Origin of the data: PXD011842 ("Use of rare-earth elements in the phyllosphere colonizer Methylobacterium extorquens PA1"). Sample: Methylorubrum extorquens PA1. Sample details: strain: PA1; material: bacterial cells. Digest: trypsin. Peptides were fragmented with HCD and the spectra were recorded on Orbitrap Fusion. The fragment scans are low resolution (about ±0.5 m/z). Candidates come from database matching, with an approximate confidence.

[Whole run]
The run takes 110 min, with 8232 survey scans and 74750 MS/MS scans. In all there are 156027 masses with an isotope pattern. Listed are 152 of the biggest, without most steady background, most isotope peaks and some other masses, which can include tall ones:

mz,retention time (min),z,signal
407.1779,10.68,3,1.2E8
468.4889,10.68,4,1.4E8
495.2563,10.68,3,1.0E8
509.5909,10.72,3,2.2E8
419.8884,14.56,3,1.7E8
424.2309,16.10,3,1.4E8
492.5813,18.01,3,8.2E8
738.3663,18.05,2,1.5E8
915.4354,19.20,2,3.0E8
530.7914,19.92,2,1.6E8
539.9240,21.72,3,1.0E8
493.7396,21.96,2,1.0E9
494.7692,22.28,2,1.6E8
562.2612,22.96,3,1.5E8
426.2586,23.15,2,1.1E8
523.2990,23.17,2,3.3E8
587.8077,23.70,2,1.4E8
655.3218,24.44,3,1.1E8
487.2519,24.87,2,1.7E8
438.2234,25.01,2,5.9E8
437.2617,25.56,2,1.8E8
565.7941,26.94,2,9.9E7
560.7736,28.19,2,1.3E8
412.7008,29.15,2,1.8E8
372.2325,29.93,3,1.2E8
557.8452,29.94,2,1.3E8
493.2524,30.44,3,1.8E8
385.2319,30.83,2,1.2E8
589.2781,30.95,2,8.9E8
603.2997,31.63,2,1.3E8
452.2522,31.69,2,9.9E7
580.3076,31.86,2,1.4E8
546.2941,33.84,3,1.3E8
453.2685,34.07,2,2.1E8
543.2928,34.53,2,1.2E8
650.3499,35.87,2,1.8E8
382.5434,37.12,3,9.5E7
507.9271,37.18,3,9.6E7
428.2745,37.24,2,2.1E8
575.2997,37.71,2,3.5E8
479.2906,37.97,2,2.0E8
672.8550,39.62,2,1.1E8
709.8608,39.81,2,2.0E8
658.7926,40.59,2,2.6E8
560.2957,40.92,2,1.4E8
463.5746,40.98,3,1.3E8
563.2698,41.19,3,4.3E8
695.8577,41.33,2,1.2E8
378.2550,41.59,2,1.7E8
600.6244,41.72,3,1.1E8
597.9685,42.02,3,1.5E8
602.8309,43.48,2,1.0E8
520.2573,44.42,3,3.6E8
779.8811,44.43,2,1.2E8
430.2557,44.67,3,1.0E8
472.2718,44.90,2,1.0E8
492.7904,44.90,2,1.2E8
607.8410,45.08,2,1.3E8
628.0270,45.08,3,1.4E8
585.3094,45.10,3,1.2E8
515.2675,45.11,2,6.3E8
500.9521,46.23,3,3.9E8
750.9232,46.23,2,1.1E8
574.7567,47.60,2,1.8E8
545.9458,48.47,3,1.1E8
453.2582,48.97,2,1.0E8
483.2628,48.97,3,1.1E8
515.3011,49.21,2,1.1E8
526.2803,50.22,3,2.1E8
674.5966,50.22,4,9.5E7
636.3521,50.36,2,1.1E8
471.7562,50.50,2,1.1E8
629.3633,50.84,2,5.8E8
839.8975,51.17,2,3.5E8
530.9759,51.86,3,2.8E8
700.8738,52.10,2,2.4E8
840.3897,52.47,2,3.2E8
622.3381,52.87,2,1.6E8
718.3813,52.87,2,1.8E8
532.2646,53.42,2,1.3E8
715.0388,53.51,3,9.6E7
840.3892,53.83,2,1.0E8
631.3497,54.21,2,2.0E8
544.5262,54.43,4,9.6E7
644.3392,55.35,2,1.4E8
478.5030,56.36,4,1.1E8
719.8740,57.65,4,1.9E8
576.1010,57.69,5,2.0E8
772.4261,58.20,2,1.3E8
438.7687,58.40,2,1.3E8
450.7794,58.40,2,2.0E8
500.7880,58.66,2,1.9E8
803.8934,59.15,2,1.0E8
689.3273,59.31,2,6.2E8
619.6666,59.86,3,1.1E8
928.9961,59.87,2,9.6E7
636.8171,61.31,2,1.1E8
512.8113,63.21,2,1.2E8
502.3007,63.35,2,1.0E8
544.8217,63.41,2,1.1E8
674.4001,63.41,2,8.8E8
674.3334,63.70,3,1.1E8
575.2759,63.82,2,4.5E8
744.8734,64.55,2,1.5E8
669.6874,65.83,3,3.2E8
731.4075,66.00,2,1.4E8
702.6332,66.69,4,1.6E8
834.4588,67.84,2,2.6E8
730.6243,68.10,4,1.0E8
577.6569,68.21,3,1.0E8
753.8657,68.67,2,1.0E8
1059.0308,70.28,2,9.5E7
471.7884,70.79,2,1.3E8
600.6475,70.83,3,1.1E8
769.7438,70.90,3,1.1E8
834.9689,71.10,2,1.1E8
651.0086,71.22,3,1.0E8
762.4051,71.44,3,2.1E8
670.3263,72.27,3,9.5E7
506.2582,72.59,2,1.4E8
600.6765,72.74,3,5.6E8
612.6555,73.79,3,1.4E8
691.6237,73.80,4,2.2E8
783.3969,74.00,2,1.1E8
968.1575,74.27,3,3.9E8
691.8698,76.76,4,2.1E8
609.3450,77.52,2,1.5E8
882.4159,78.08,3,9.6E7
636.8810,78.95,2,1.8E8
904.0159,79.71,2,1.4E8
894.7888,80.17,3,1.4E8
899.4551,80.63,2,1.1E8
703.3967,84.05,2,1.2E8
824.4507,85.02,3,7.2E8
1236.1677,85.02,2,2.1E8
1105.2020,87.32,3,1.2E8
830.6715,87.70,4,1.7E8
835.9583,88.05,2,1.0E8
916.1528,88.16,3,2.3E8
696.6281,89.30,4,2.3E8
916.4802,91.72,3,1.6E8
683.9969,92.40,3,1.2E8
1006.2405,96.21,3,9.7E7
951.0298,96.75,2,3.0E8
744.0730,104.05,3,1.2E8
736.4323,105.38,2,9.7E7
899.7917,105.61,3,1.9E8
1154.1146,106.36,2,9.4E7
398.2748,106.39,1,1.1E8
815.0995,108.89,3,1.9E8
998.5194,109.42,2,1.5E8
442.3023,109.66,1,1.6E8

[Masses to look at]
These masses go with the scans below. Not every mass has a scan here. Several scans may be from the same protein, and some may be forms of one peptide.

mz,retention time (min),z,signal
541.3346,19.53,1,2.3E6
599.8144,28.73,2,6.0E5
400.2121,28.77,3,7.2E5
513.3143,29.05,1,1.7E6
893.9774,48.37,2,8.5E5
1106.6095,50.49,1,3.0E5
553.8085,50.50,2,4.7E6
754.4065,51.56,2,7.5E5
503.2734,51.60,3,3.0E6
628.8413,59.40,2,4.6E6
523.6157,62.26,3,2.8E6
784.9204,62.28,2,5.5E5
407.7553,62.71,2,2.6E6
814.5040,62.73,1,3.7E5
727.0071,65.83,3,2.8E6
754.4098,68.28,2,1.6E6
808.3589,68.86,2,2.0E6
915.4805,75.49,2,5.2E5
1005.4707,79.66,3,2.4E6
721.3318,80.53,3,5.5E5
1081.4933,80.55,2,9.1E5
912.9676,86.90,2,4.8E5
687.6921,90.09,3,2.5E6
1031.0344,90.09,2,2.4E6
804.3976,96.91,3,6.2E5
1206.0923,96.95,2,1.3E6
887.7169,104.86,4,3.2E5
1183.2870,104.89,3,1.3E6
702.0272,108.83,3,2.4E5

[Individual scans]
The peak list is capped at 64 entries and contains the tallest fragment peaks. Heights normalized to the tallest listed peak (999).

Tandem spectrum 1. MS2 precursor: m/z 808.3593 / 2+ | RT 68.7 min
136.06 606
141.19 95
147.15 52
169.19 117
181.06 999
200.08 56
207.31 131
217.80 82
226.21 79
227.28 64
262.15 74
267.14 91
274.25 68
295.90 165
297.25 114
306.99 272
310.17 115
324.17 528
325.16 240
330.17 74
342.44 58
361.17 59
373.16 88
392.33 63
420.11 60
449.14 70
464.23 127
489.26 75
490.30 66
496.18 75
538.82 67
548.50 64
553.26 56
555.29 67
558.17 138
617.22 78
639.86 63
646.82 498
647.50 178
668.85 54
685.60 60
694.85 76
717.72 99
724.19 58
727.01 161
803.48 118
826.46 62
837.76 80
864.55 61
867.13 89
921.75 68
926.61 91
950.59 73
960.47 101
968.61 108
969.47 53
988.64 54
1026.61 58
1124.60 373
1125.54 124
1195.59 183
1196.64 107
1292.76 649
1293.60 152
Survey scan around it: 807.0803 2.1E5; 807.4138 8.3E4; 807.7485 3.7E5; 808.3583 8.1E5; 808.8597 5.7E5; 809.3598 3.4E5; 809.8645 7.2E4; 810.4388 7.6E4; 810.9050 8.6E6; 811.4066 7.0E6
Ions assigned:
147.15	y1
262.15	y2
490.30	y4
968.61	y7
1124.60	y9
1195.59	y10
1292.76	y11
646.82	y11++
727.01	y12++
324.17	b2
373.16	y3-H2O
950.59	y7-H2O
464.23	a4
969.47	y7 13C
1125.54	y9 13C
1196.64	y10 13C
1293.60	y11 13C
First choice: YC(+57.02)PAGVYEWVEDK [99%]
Protein: Electron transfer flavoprotein-ubiquinone oxidoreductase (KEC54_23795, A0AAX3WCS3, Methylorubrum extorquens)

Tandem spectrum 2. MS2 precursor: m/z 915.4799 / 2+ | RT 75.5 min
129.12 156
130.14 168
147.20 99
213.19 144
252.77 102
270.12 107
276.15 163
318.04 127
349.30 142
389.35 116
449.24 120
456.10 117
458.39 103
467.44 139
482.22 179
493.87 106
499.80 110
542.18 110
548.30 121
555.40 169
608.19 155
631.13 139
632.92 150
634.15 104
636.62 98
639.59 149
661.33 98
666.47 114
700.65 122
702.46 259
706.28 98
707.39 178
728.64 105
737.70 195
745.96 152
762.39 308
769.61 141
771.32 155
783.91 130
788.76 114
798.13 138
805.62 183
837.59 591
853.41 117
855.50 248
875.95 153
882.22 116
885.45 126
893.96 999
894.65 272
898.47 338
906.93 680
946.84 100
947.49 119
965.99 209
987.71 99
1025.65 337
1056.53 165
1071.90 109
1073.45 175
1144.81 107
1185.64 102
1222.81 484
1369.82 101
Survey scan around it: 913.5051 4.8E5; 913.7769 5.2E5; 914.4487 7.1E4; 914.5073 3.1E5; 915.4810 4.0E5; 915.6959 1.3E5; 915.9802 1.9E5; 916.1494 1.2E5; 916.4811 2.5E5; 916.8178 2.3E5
Ions assigned:
147.20	y1
548.30	y5
661.33	y6
805.62	y8
1222.81	y12
737.70	y14++
837.59	y16++
270.12	b2
608.19	b5
1025.65	b9
1369.82	b13
130.14	y1-NH3
762.39	b7-NH3
129.12	a1 or y1-H2O
906.93	p-H2O++
First choice: (+43.01)-LLSNHGNFVGSLSNTVK [85%]
Protein: Electron transfer flavoprotein-ubiquinone oxidoreductase (KEC54_23795, A0AAX3WCS3, Methylorubrum extorquens)

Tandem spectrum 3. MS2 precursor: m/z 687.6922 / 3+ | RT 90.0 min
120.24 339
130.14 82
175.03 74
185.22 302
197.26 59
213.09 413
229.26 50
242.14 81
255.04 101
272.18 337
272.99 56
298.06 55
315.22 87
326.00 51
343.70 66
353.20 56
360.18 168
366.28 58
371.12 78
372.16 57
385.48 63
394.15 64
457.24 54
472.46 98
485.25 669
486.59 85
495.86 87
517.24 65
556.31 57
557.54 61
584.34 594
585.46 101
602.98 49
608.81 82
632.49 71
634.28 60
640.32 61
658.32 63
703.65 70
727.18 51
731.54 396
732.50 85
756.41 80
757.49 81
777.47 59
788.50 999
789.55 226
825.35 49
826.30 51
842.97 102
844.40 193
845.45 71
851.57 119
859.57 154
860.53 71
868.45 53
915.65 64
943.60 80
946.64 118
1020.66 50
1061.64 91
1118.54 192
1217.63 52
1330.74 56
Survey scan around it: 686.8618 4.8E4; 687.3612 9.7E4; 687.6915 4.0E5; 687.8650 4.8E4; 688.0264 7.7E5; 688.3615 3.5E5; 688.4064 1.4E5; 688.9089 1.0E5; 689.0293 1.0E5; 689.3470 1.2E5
Ions assigned:
175.03	y1
272.18	y2
371.12	y3
485.25	y4
584.34	y5
731.54	y6
788.50	y7
859.57	y8
946.64	y9
1061.64	y10
1118.54	y11
1217.63	y12
851.57	y17++
213.09	b2
360.18	b3
457.24	b4
844.40	b8
943.60	b9
472.46	b9++
255.04	y2-NH3
353.20	y3-H2O
185.22	a2
120.24	Imm-F
585.46	y5 13C
732.50	y6 13C
789.55	y7 13C
845.45	b8 13C
860.53	y8 13C
First choice: LVFPGGC(+57.02)LVGDSAGFVNVPR [99%]
Protein: Electron transfer flavoprotein-ubiquinone oxidoreductase (KEC54_23795, A0AAX3WCS3, Methylorubrum extorquens)

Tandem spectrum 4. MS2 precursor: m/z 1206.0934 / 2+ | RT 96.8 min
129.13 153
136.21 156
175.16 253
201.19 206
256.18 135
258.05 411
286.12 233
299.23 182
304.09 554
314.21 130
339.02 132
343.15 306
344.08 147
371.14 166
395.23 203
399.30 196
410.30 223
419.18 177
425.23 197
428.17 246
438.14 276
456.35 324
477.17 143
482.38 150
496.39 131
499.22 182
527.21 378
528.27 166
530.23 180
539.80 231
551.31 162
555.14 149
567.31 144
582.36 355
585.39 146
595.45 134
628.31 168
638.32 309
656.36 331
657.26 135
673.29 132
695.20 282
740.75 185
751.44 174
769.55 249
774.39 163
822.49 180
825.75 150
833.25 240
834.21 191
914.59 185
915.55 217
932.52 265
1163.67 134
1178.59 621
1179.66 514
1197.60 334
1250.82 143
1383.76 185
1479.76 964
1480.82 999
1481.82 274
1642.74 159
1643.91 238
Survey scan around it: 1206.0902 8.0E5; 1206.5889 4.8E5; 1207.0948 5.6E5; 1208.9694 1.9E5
Ions assigned:
175.16	y1
304.09	y2
419.18	y3
582.36	y4
695.20	y5
1178.59	y10
1479.76	y13
1642.74	y14
201.19	b2
258.05	b3
371.14	b4
428.17	b5
527.21	b6
656.36	b7
769.55	b8
932.52	b9
286.12	y2-H2O
410.30	b5-H2O
638.32	b7-H2O
751.44	b8-H2O
914.59	b9-H2O
1383.76	b14-H2O
343.15	a4
499.22	a6
628.31	a7
136.21	Imm-Y
528.27	b6 13C
657.26	b7 13C
1179.66	y10 13C
1480.82	y13 13C
First choice: AEGLGVEIYPGFPASEVLYDER [99%]
Protein: Electron transfer flavoprotein-ubiquinone oxidoreductase (KEC54_23795, A0AAX3WCS3, Methylorubrum extorquens)

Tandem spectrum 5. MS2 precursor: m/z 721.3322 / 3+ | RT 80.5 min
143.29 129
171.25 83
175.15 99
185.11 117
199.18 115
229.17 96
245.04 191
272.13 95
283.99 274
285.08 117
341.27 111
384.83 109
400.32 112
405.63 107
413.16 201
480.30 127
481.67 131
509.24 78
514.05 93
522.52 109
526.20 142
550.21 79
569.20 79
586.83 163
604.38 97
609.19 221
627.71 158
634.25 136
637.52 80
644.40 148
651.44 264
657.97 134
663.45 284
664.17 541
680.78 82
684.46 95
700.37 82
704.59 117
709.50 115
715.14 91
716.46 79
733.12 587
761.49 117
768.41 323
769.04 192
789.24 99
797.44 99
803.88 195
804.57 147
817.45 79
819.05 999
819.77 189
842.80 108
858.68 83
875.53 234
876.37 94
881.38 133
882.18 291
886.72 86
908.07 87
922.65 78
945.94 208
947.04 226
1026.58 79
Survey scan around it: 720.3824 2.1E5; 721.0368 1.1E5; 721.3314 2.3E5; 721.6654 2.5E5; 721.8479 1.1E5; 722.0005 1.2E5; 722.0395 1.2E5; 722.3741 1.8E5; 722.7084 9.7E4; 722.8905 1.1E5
Ions assigned:
175.15	y1
644.40	y6
522.52	y9++
586.83	y10++
651.44	y11++
733.12	y12++
768.41	y13++
819.05	y14++
875.53	y15++
413.16	b4
526.20	b5
817.45	b14++
509.24	b5-NH3
First choice: (-17.03)-QGDELTAYEEGWRDSPIGR [99%]
Protein: Electron transfer flavoprotein-ubiquinone oxidoreductase (KEC54_23795, A0AAX3WCS3, Methylorubrum extorquens)

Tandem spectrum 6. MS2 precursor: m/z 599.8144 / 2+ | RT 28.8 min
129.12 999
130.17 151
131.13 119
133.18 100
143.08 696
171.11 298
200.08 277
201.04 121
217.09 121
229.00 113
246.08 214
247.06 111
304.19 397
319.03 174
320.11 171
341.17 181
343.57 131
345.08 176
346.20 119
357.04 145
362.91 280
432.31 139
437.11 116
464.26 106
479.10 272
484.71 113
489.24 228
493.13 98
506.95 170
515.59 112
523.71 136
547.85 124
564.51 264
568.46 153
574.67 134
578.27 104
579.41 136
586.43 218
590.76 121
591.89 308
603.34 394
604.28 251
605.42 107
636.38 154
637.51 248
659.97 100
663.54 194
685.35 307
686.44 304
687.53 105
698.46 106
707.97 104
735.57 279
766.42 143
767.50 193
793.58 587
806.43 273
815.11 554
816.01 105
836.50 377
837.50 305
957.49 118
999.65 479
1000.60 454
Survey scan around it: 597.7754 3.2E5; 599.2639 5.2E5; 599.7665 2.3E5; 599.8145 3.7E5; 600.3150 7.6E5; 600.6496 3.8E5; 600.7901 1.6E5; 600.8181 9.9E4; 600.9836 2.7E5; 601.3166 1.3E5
Ions assigned:
246.08	y2
432.31	y4
489.24	y5
636.38	y6
735.57	y7
836.50	y8
999.65	y9
564.51	y10++
200.08	b2
464.26	b4
767.50	b7
345.08	b3-H2O
590.76	p-H2O++
First choice: AKYTVFGEGAR [99%]
Protein: Electron transfer flavoprotein-ubiquinone oxidoreductase (KEC54_23795, A0AAX3WCS3, Methylorubrum extorquens)

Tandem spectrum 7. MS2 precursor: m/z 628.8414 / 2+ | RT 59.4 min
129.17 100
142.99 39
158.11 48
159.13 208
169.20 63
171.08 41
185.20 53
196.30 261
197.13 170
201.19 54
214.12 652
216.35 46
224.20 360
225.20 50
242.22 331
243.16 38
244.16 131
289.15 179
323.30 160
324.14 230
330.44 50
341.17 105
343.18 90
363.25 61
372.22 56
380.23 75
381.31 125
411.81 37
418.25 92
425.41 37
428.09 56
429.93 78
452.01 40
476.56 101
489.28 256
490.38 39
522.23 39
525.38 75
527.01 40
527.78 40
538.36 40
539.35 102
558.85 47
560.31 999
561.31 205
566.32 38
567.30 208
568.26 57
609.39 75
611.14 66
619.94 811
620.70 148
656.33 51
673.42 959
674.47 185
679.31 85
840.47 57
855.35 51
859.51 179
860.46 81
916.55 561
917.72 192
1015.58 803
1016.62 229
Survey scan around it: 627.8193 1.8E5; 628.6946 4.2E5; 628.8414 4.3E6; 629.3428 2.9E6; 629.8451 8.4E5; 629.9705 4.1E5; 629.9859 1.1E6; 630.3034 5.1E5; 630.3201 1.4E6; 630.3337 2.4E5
Ions assigned:
289.15	y3
418.25	y4
489.28	y5
560.31	y6
673.42	y7
859.51	y8
916.55	y9
1015.58	y10
242.22	b2
341.17	b3
158.11	y1-NH3
656.33	y7-NH3
224.20	b2-H2O
323.30	b3-H2O
324.14	b3-NH3
380.23	b4-H2O
381.31	b4-NH3
566.32	b5-H2O
567.30	b5-NH3
214.12	a2
619.94	p-H2O++
159.13	Imm-W
490.38	y5 13C
561.31	y6 13C
568.26	b5-NH3 13C
674.47	y7 13C
860.46	y8 13C
917.72	y9 13C
1016.62	y10 13C
First choice: QIVGWIAAEGGR [99%]
Protein: Acetylglutamate kinase (argB, A0A1P8QUI4, Methylorubrum extorquens)

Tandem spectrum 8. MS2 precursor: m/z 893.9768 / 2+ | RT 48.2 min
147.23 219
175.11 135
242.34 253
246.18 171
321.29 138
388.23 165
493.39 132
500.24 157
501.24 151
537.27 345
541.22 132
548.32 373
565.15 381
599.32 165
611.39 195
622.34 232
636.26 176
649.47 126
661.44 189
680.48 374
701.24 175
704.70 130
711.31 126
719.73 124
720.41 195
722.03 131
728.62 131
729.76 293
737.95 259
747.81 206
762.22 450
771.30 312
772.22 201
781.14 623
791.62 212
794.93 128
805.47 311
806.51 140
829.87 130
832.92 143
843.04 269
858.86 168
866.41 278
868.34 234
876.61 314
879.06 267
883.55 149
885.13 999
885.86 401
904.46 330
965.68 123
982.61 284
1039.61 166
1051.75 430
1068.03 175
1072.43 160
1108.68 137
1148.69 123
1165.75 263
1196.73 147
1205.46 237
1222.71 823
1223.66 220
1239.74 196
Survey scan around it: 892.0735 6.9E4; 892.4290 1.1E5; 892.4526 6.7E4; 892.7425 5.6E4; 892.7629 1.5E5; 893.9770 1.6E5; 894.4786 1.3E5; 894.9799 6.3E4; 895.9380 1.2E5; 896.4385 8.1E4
Compared with scan 2, the neutral mass is about 43.01 Da lighter. Shared peaks include scan 2's y1, y5, y6, y8 and y12. Shifted by that mass: scan 2's b5 to 565.15, b9 to 982.61.
Ions assigned:
147.23	y1
246.18	y2
548.32	y5
661.44	y6
805.47	y8
904.46	y9
1051.75	y10
1165.75	y11
1222.71	y12
680.48	y13++
781.14	y15++
565.15	b5
622.34	b6
883.55	b8
982.61	b9
1039.61	b10
1239.74	b12
1148.69	y11-NH3
866.41	b8-NH3
1108.68	b11-H2O
537.27	a5
885.13	p-H2O++
885.86	p-NH3++
806.51	y8 13C
1223.66	y12 13C
First choice: LLSNHGNFVGSLSNTVK [99%]
Protein: Electron transfer flavoprotein-ubiquinone oxidoreductase (KEC54_23795, A0AAX3WCS3, Methylorubrum extorquens)

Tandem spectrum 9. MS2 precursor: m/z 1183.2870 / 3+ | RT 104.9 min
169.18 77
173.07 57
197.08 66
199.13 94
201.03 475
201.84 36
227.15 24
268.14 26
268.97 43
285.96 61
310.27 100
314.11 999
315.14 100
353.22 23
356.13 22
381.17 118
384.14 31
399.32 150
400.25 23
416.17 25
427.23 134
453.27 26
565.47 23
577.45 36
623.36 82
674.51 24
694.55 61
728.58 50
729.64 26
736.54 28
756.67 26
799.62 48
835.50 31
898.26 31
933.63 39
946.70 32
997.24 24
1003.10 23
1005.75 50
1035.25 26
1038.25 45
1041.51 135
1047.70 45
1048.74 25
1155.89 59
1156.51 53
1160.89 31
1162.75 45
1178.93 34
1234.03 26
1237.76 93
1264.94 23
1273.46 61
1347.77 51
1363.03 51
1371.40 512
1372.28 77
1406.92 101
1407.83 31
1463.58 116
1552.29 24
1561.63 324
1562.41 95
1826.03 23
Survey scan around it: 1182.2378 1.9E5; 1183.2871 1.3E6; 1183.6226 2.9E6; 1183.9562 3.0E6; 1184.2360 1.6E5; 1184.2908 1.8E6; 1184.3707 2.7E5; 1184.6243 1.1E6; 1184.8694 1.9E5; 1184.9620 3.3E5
Ions assigned:
416.17	y4
1047.70	y11
1162.75	y12
1347.77	y14
674.51	y14++
1005.75	y20++
1156.51	y23++
1371.40	y27++
1406.92	y28++
1463.58	y29++
1561.63	y31++
1041.51	y31+++
201.03	b2
314.11	b3
427.23	b4
623.36	b6
736.54	b7
1552.29	y31-H2O++
173.07	a2
399.32	a4 or y4-NH3
1237.76	y24++ or b12
1048.74	y11 13C
First choice: AELIPVLAPVAYGEDGKTYNVNADTFAGAIAGALR [99%]
Protein: Acetylglutamate kinase (argB, A0A1P8QUI4, Methylorubrum extorquens)

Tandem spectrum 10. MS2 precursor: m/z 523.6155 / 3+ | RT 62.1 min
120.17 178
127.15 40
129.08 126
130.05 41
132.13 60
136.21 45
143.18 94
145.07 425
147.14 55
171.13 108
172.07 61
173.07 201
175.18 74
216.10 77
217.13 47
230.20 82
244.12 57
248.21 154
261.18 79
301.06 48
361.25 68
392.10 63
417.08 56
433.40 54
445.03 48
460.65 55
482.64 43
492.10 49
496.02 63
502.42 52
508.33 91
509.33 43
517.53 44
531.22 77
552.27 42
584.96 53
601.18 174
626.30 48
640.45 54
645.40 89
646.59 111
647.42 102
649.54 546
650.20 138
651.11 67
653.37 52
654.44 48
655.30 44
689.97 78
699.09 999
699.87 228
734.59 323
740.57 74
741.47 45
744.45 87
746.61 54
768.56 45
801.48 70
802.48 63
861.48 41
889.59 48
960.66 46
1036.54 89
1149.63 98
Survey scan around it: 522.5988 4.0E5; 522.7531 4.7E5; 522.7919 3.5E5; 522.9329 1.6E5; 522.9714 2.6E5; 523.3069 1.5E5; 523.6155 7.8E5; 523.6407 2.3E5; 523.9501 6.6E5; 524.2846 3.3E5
Ions assigned:
147.14	y1
248.21	y2
361.25	y3
508.33	y4
768.56	y6
584.96	y9++
649.54	y10++
699.09	y11++
734.59	y12++
173.07	b2
801.48	b7
531.22	b9++
129.08	y1-H2O
230.20	y2-H2O
145.07	a2
244.12	a3
120.17	Imm-F
First choice: TAVERDEFLFLTK [99%]
Protein: Electron transfer flavoprotein-ubiquinone oxidoreductase (KEC54_23795, A0AAX3WCS3, Methylorubrum extorquens)

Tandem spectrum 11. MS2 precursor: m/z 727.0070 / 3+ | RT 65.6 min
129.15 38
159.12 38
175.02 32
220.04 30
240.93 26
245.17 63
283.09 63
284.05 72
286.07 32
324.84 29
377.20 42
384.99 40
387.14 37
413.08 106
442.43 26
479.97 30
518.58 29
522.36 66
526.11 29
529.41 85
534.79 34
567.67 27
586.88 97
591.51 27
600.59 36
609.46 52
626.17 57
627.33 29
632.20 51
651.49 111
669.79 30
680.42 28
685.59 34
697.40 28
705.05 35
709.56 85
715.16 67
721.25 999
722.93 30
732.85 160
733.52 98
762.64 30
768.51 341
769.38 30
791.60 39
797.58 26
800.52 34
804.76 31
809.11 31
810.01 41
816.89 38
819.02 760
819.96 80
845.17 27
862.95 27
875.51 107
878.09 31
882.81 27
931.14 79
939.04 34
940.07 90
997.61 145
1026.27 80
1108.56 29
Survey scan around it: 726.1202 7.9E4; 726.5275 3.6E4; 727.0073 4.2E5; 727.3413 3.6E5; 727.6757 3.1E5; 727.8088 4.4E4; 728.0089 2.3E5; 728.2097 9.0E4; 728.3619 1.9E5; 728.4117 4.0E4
Compared with scan 5, this peptide measures about 17.02 Da heavier. The peaks in common include that scan's y1, y9++, y10++, y11++, y12++, y14++ and y15++.
Ions assigned:
175.02	y1
442.43	y4
529.41	y5
800.52	y7
522.36	y9++
586.88	y10++
651.49	y11++
732.85	y12++
819.02	y14++
875.51	y15++
940.07	y16++
997.61	y17++
283.09	b3-H2O
284.05	b3-NH3
413.08	b4-NH3
697.40	b7-H2O
768.51	y13++ or b13++
721.25	p-H2O+++
159.12	Imm-W
First choice: QGDELTAYEEGWRDSPIGR [99%]
Protein: Electron transfer flavoprotein-ubiquinone oxidoreductase (KEC54_23795, A0AAX3WCS3, Methylorubrum extorquens)

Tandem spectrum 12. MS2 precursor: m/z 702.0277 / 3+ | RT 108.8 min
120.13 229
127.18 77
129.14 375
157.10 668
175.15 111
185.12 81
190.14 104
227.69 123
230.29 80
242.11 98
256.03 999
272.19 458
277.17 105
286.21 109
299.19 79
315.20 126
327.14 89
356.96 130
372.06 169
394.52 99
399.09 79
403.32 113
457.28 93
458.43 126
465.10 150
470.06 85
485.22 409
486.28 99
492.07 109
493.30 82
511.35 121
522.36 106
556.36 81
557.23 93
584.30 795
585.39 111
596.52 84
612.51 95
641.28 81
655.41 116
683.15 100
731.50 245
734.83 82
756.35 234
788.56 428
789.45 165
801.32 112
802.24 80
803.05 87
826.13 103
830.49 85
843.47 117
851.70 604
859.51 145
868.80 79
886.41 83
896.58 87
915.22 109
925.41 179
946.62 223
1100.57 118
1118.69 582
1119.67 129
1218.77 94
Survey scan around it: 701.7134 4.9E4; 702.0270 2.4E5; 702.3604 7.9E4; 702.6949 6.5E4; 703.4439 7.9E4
Compared with scan 3, this peptide measures about 43.01 Da heavier. Shared peaks include scan 3's y4, y5, y6, y7, y8, y9, y11 and y17++. Moved by the same mass: scan 3's b2 to 256.03, b3 to 403.32.
Ions assigned:
175.15	y1
272.19	y2
485.22	y4
584.30	y5
731.50	y6
788.56	y7
859.51	y8
946.62	y9
1118.69	y11
803.05	y16++
851.70	y17++
925.41	y18++
157.10	b1
256.03	b2
403.32	b3
557.23	b5
756.35	b7-H2O
129.14	a1
522.36	b10++ or y10-H2O++
120.13	Imm-F
486.28	y4 13C
585.39	y5 13C
789.45	y7 13C
1119.67	y11 13C
First choice: (+43.01)-LVFPGGC(+57.02)LVGDSAGFVNVPR [90%]
Protein: Electron transfer flavoprotein-ubiquinone oxidoreductase (KEC54_23795, A0AAX3WCS3, Methylorubrum extorquens)

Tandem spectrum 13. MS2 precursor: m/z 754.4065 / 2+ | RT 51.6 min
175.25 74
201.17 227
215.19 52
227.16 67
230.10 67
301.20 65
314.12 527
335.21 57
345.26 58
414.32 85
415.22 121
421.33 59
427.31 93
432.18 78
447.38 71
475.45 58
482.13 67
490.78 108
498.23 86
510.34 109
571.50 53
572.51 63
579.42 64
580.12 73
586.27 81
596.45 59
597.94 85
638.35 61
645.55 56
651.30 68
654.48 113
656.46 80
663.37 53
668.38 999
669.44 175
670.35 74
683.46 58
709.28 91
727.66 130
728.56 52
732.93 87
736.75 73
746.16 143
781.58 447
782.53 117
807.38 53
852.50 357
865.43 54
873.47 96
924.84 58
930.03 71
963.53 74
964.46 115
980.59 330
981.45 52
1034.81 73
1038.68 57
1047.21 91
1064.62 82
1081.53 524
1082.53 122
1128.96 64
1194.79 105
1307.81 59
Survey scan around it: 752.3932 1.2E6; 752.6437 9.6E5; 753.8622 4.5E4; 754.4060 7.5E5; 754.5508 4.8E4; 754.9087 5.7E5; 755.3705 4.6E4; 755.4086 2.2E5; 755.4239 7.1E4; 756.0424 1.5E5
Ions assigned:
175.25	y1
571.50	y4
668.38	y5
781.58	y6
852.50	y7
980.59	y8
490.78	y8++
1081.53	y9
1194.79	y10
597.94	y10++
1307.81	y11
654.48	y11++
201.17	b2
314.12	b3
427.31	b4
656.46	b6
727.66	b7
651.30	y5-NH3
963.53	y8-NH3
1064.62	y9-NH3
510.34	b5-H2O
638.35	b6-H2O
709.28	b7-H2O
669.44	y5 13C
728.56	b7 13C
782.53	y6 13C
981.45	y8 13C
1082.53	y9 13C
First choice: AEILTQALPHMQR [99%]
Protein: Acetylglutamate kinase (argB, A0A1P8QUI4, Methylorubrum extorquens)

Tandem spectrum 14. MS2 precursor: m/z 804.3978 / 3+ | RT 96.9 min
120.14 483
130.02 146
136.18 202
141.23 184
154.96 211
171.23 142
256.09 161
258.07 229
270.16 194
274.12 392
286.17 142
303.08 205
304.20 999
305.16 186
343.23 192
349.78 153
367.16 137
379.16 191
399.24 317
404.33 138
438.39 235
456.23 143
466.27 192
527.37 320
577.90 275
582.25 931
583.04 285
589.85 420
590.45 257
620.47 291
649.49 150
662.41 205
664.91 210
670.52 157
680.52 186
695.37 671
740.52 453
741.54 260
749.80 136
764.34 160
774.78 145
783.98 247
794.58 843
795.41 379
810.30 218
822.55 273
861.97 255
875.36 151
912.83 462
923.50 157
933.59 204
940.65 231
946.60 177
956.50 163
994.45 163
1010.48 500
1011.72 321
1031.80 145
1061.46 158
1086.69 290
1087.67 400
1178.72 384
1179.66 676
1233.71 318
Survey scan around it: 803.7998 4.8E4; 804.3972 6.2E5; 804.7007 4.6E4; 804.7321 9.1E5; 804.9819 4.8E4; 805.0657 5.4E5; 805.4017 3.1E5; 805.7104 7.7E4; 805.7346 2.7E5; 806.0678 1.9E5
Same neutral mass as scan 4, at another charge and at about the same time. Shared peaks include scan 4's b3, b6, y2, y4, y5 and y10.
Ions assigned:
304.20	y2
582.25	y4
695.37	y5
794.58	y6
923.50	y7
1010.48	y8
1178.72	y10
589.85	y10++
740.52	y13++
258.07	b3
527.37	b6
1086.69	b11
1233.71	b12
286.17	y2-H2O
120.14	Imm-F
136.18	Imm-Y
795.41	y6 13C
First choice: AEGLGVEIYPGFPASEVLYDER [99%]
Protein: Electron transfer flavoprotein-ubiquinone oxidoreductase (KEC54_23795, A0AAX3WCS3, Methylorubrum extorquens)

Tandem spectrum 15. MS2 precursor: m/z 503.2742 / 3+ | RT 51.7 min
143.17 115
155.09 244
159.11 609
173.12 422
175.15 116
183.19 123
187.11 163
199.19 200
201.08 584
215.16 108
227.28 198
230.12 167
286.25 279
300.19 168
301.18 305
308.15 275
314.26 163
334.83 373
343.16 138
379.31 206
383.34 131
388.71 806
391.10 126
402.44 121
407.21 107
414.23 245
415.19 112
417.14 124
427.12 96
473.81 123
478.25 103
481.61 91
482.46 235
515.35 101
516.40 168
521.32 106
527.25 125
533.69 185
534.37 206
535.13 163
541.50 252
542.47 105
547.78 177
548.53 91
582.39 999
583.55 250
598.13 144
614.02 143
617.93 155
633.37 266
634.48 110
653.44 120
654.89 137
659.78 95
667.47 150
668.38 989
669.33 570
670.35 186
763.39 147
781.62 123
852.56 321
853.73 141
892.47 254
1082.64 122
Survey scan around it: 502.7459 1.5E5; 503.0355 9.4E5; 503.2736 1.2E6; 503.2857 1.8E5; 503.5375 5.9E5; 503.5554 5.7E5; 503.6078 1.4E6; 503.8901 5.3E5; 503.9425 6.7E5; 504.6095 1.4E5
Same neutral mass as scan 13, in a different charge state and at about the same time. Recurring here: that scan's b2, b3, y1, y5, y6, y7 and y10++.
Ions assigned:
175.15	y1
668.38	y5
334.83	y5++
781.62	y6
391.10	y6++
852.56	y7
541.50	y9++
598.13	y10++
201.08	b2
314.26	b3
667.47	b12++
183.19	b2-H2O
173.12	a2
427.12	y7++ or b4
669.33	y5 13C
853.73	y7 13C
First choice: AEILTQALPHMQR [99%]
Protein: Acetylglutamate kinase (argB, A0A1P8QUI4, Methylorubrum extorquens)

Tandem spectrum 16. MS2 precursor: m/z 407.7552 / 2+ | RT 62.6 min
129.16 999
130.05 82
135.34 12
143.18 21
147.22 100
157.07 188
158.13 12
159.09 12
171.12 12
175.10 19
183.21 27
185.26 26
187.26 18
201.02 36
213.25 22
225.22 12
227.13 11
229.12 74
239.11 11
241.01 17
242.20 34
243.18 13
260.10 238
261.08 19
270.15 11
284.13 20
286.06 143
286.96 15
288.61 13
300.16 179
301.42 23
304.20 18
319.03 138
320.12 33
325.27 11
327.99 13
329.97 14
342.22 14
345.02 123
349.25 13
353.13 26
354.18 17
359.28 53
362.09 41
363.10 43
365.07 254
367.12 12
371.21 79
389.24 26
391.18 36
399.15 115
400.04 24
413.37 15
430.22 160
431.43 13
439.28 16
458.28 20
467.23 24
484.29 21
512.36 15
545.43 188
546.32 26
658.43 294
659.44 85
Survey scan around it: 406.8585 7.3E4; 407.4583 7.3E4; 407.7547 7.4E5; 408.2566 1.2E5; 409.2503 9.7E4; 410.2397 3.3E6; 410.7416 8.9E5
Ions assigned:
147.22	y1
260.10	y2
359.28	y3
430.22	y4
545.43	y5
658.43	y6
157.07	b2
129.16	a2
546.32	y5 13C
659.44	y6 13C
First choice: GVLDAVLK [99%]
Protein: Acetylglutamate kinase (argB, A0A1P8QUI4, Methylorubrum extorquens)

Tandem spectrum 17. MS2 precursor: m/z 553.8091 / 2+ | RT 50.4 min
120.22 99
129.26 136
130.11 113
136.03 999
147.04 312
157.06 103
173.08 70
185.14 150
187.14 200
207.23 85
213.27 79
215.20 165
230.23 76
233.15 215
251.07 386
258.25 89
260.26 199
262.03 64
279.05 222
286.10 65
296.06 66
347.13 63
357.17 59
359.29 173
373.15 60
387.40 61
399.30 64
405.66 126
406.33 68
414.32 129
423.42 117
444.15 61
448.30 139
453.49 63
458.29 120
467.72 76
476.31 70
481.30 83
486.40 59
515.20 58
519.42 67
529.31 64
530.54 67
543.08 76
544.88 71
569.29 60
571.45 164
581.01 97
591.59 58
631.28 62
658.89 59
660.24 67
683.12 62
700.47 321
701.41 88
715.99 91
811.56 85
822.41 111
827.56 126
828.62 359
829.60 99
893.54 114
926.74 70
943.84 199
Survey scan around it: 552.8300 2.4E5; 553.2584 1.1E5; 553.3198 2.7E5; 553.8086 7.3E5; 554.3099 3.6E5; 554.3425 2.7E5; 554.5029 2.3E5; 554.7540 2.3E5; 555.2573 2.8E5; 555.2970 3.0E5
Ions assigned:
147.04	y1
260.26	y2
359.29	y3
458.29	y4
571.45	y5
700.47	y6
828.62	y7
279.05	b2
129.26	y1-H2O
811.56	y7-NH3
631.28	b5-H2O
251.07	a2
544.88	p-H2O++
701.41	y6 13C
829.60	y7 13C
First choice: YDQEIVVIK [99%]
Protein: Acetylglutamate kinase (argB, A0A1P8QUI4, Methylorubrum extorquens)

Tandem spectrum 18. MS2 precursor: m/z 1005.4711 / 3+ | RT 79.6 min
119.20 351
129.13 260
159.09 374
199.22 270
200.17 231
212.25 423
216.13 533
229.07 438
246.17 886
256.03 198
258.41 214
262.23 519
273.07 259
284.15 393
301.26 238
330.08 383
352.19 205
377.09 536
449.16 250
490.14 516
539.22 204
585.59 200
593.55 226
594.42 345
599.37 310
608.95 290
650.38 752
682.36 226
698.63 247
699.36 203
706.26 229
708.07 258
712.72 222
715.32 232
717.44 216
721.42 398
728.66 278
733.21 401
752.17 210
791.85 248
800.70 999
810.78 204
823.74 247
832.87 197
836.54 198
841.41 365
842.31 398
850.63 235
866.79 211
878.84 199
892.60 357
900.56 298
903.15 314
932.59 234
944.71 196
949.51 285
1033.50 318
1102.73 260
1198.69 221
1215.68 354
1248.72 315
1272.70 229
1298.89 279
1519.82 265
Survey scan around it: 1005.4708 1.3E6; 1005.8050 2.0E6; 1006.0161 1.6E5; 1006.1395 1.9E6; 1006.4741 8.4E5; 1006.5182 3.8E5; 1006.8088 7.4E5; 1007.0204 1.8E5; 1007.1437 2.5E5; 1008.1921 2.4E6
Ions assigned:
246.17	y2
721.42	y6
932.59	y9
1215.68	y12
262.23	b2
377.09	b3
490.14	b4
733.21	b6
650.38	b11++
800.70	b13++
900.56	b15++
715.32	b6-H2O
159.09	Imm-W
First choice: TC(+57.02)DIKDPNQNINWVTPEGPGGPNYTNL [90%]
Protein: Electron transfer flavoprotein-ubiquinone oxidoreductase (KEC54_23795, A0AAX3WCS3, Methylorubrum extorquens)

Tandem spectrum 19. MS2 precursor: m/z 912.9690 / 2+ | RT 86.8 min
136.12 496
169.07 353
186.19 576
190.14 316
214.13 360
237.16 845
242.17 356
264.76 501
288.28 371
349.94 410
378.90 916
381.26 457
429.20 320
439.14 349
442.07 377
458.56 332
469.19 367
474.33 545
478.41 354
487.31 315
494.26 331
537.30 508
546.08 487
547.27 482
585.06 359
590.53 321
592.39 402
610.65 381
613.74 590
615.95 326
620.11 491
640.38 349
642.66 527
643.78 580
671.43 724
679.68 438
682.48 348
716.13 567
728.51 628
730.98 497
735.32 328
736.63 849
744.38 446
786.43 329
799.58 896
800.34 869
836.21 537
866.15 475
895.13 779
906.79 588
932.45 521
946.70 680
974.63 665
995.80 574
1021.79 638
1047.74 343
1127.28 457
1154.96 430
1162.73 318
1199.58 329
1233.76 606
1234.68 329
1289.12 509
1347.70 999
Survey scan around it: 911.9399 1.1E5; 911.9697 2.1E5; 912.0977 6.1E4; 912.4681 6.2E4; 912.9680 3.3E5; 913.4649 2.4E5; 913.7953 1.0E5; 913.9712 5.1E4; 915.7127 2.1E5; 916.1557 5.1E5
Against scan 9, the neutral mass is about 1722.92 Da lighter. The peaks in common include that scan's y11, y12 and y14.
Ions assigned:
288.28	y2
487.31	y5
671.43	y7
728.51	y8
799.58	y9
946.70	y10
1047.74	y11
1162.73	y12
1233.76	y13
1347.70	y14
478.41	b4
592.39	b5
237.16	a2
136.12	Imm-Y
1234.68	y13 13C
First choice: TYNVNADTFAGAIAGALR [99%]
Protein: Acetylglutamate kinase (argB, A0A1P8QUI4, Methylorubrum extorquens)

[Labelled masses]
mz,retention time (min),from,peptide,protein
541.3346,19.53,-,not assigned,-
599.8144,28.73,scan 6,AKYTVFGEGAR,Electron transfer flavoprotein-ubiquinone oxidoreductase (A0AAX3WCS3)
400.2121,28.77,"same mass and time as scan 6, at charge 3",AKYTVFGEGAR,Electron transfer flavoprotein-ubiquinone oxidoreductase (A0AAX3WCS3)
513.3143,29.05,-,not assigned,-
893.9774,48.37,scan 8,LLSNHGNFVGSLSNTVK,Electron transfer flavoprotein-ubiquinone oxidoreductase (A0AAX3WCS3)
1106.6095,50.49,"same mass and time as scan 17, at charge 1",YDQEIVVIK,argB
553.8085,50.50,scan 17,YDQEIVVIK,argB
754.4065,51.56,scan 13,AEILTQALPHMQR,argB
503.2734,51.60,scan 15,AEILTQALPHMQR,argB
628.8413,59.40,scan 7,QIVGWIAAEGGR,argB
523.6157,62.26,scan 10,TAVERDEFLFLTK,Electron transfer flavoprotein-ubiquinone oxidoreductase (A0AAX3WCS3)
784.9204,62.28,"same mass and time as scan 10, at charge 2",TAVERDEFLFLTK,Electron transfer flavoprotein-ubiquinone oxidoreductase (A0AAX3WCS3)
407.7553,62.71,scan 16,GVLDAVLK,argB
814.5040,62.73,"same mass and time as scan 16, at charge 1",GVLDAVLK,argB
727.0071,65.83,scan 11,QGDELTAYEEGWRDSPIGR,Electron transfer flavoprotein-ubiquinone oxidoreductase (A0AAX3WCS3)
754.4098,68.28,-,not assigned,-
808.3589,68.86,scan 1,YC(+57.02)PAGVYEWVEDK,Electron transfer flavoprotein-ubiquinone oxidoreductase (A0AAX3WCS3)
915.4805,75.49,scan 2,(+43.01)-LLSNHGNFVGSLSNTVK,Electron transfer flavoprotein-ubiquinone oxidoreductase (A0AAX3WCS3)
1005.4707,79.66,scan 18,TC(+57.02)DIKDPNQNINWVTPEGPGGPNYTNL,Electron transfer flavoprotein-ubiquinone oxidoreductase (A0AAX3WCS3)
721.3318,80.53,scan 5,(-17.03)-QGDELTAYEEGWRDSPIGR,Electron transfer flavoprotein-ubiquinone oxidoreductase (A0AAX3WCS3)
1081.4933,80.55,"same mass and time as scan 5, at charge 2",(-17.03)-QGDELTAYEEGWRDSPIGR,Electron transfer flavoprotein-ubiquinone oxidoreductase (A0AAX3WCS3)
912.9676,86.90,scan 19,TYNVNADTFAGAIAGALR,argB
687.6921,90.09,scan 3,LVFPGGC(+57.02)LVGDSAGFVNVPR,Electron transfer flavoprotein-ubiquinone oxidoreductase (A0AAX3WCS3)
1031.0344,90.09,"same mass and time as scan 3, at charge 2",LVFPGGC(+57.02)LVGDSAGFVNVPR,Electron transfer flavoprotein-ubiquinone oxidoreductase (A0AAX3WCS3)
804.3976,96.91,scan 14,AEGLGVEIYPGFPASEVLYDER,Electron transfer flavoprotein-ubiquinone oxidoreductase (A0AAX3WCS3)
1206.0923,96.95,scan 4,AEGLGVEIYPGFPASEVLYDER,Electron transfer flavoprotein-ubiquinone oxidoreductase (A0AAX3WCS3)
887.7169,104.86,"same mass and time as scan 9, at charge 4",AELIPVLAPVAYGEDGKTYNVNADTFAGAIAGALR,argB
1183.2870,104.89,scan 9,AELIPVLAPVAYGEDGKTYNVNADTFAGAIAGALR,argB
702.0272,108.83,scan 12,(+43.01)-LVFPGGC(+57.02)LVGDSAGFVNVPR,Electron transfer flavoprotein-ubiquinone oxidoreductase (A0AAX3WCS3)

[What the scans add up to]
- Scans 1, 2, 3, 4, 5, 6, 8, 10, 11, 12, 14 and 18: 8 peptides of Electron transfer flavoprotein-ubiquinone oxidoreductase (KEC54_23795, A0AAX3WCS3, Methylorubrum extorquens). These scans cover residues 83-95, 109-125, 131-152, 183-193, 319-338, 365-383, 499-511 and 531-557 of its 557 residues.
- Scans 7, 9, 13, 15, 16, 17 and 19: 6 peptides of Acetylglutamate kinase (argB, A0A1P8QUI4, Methylorubrum extorquens). These scans cover residues 12-33, 111-122 and 168-210 of its 298 residues.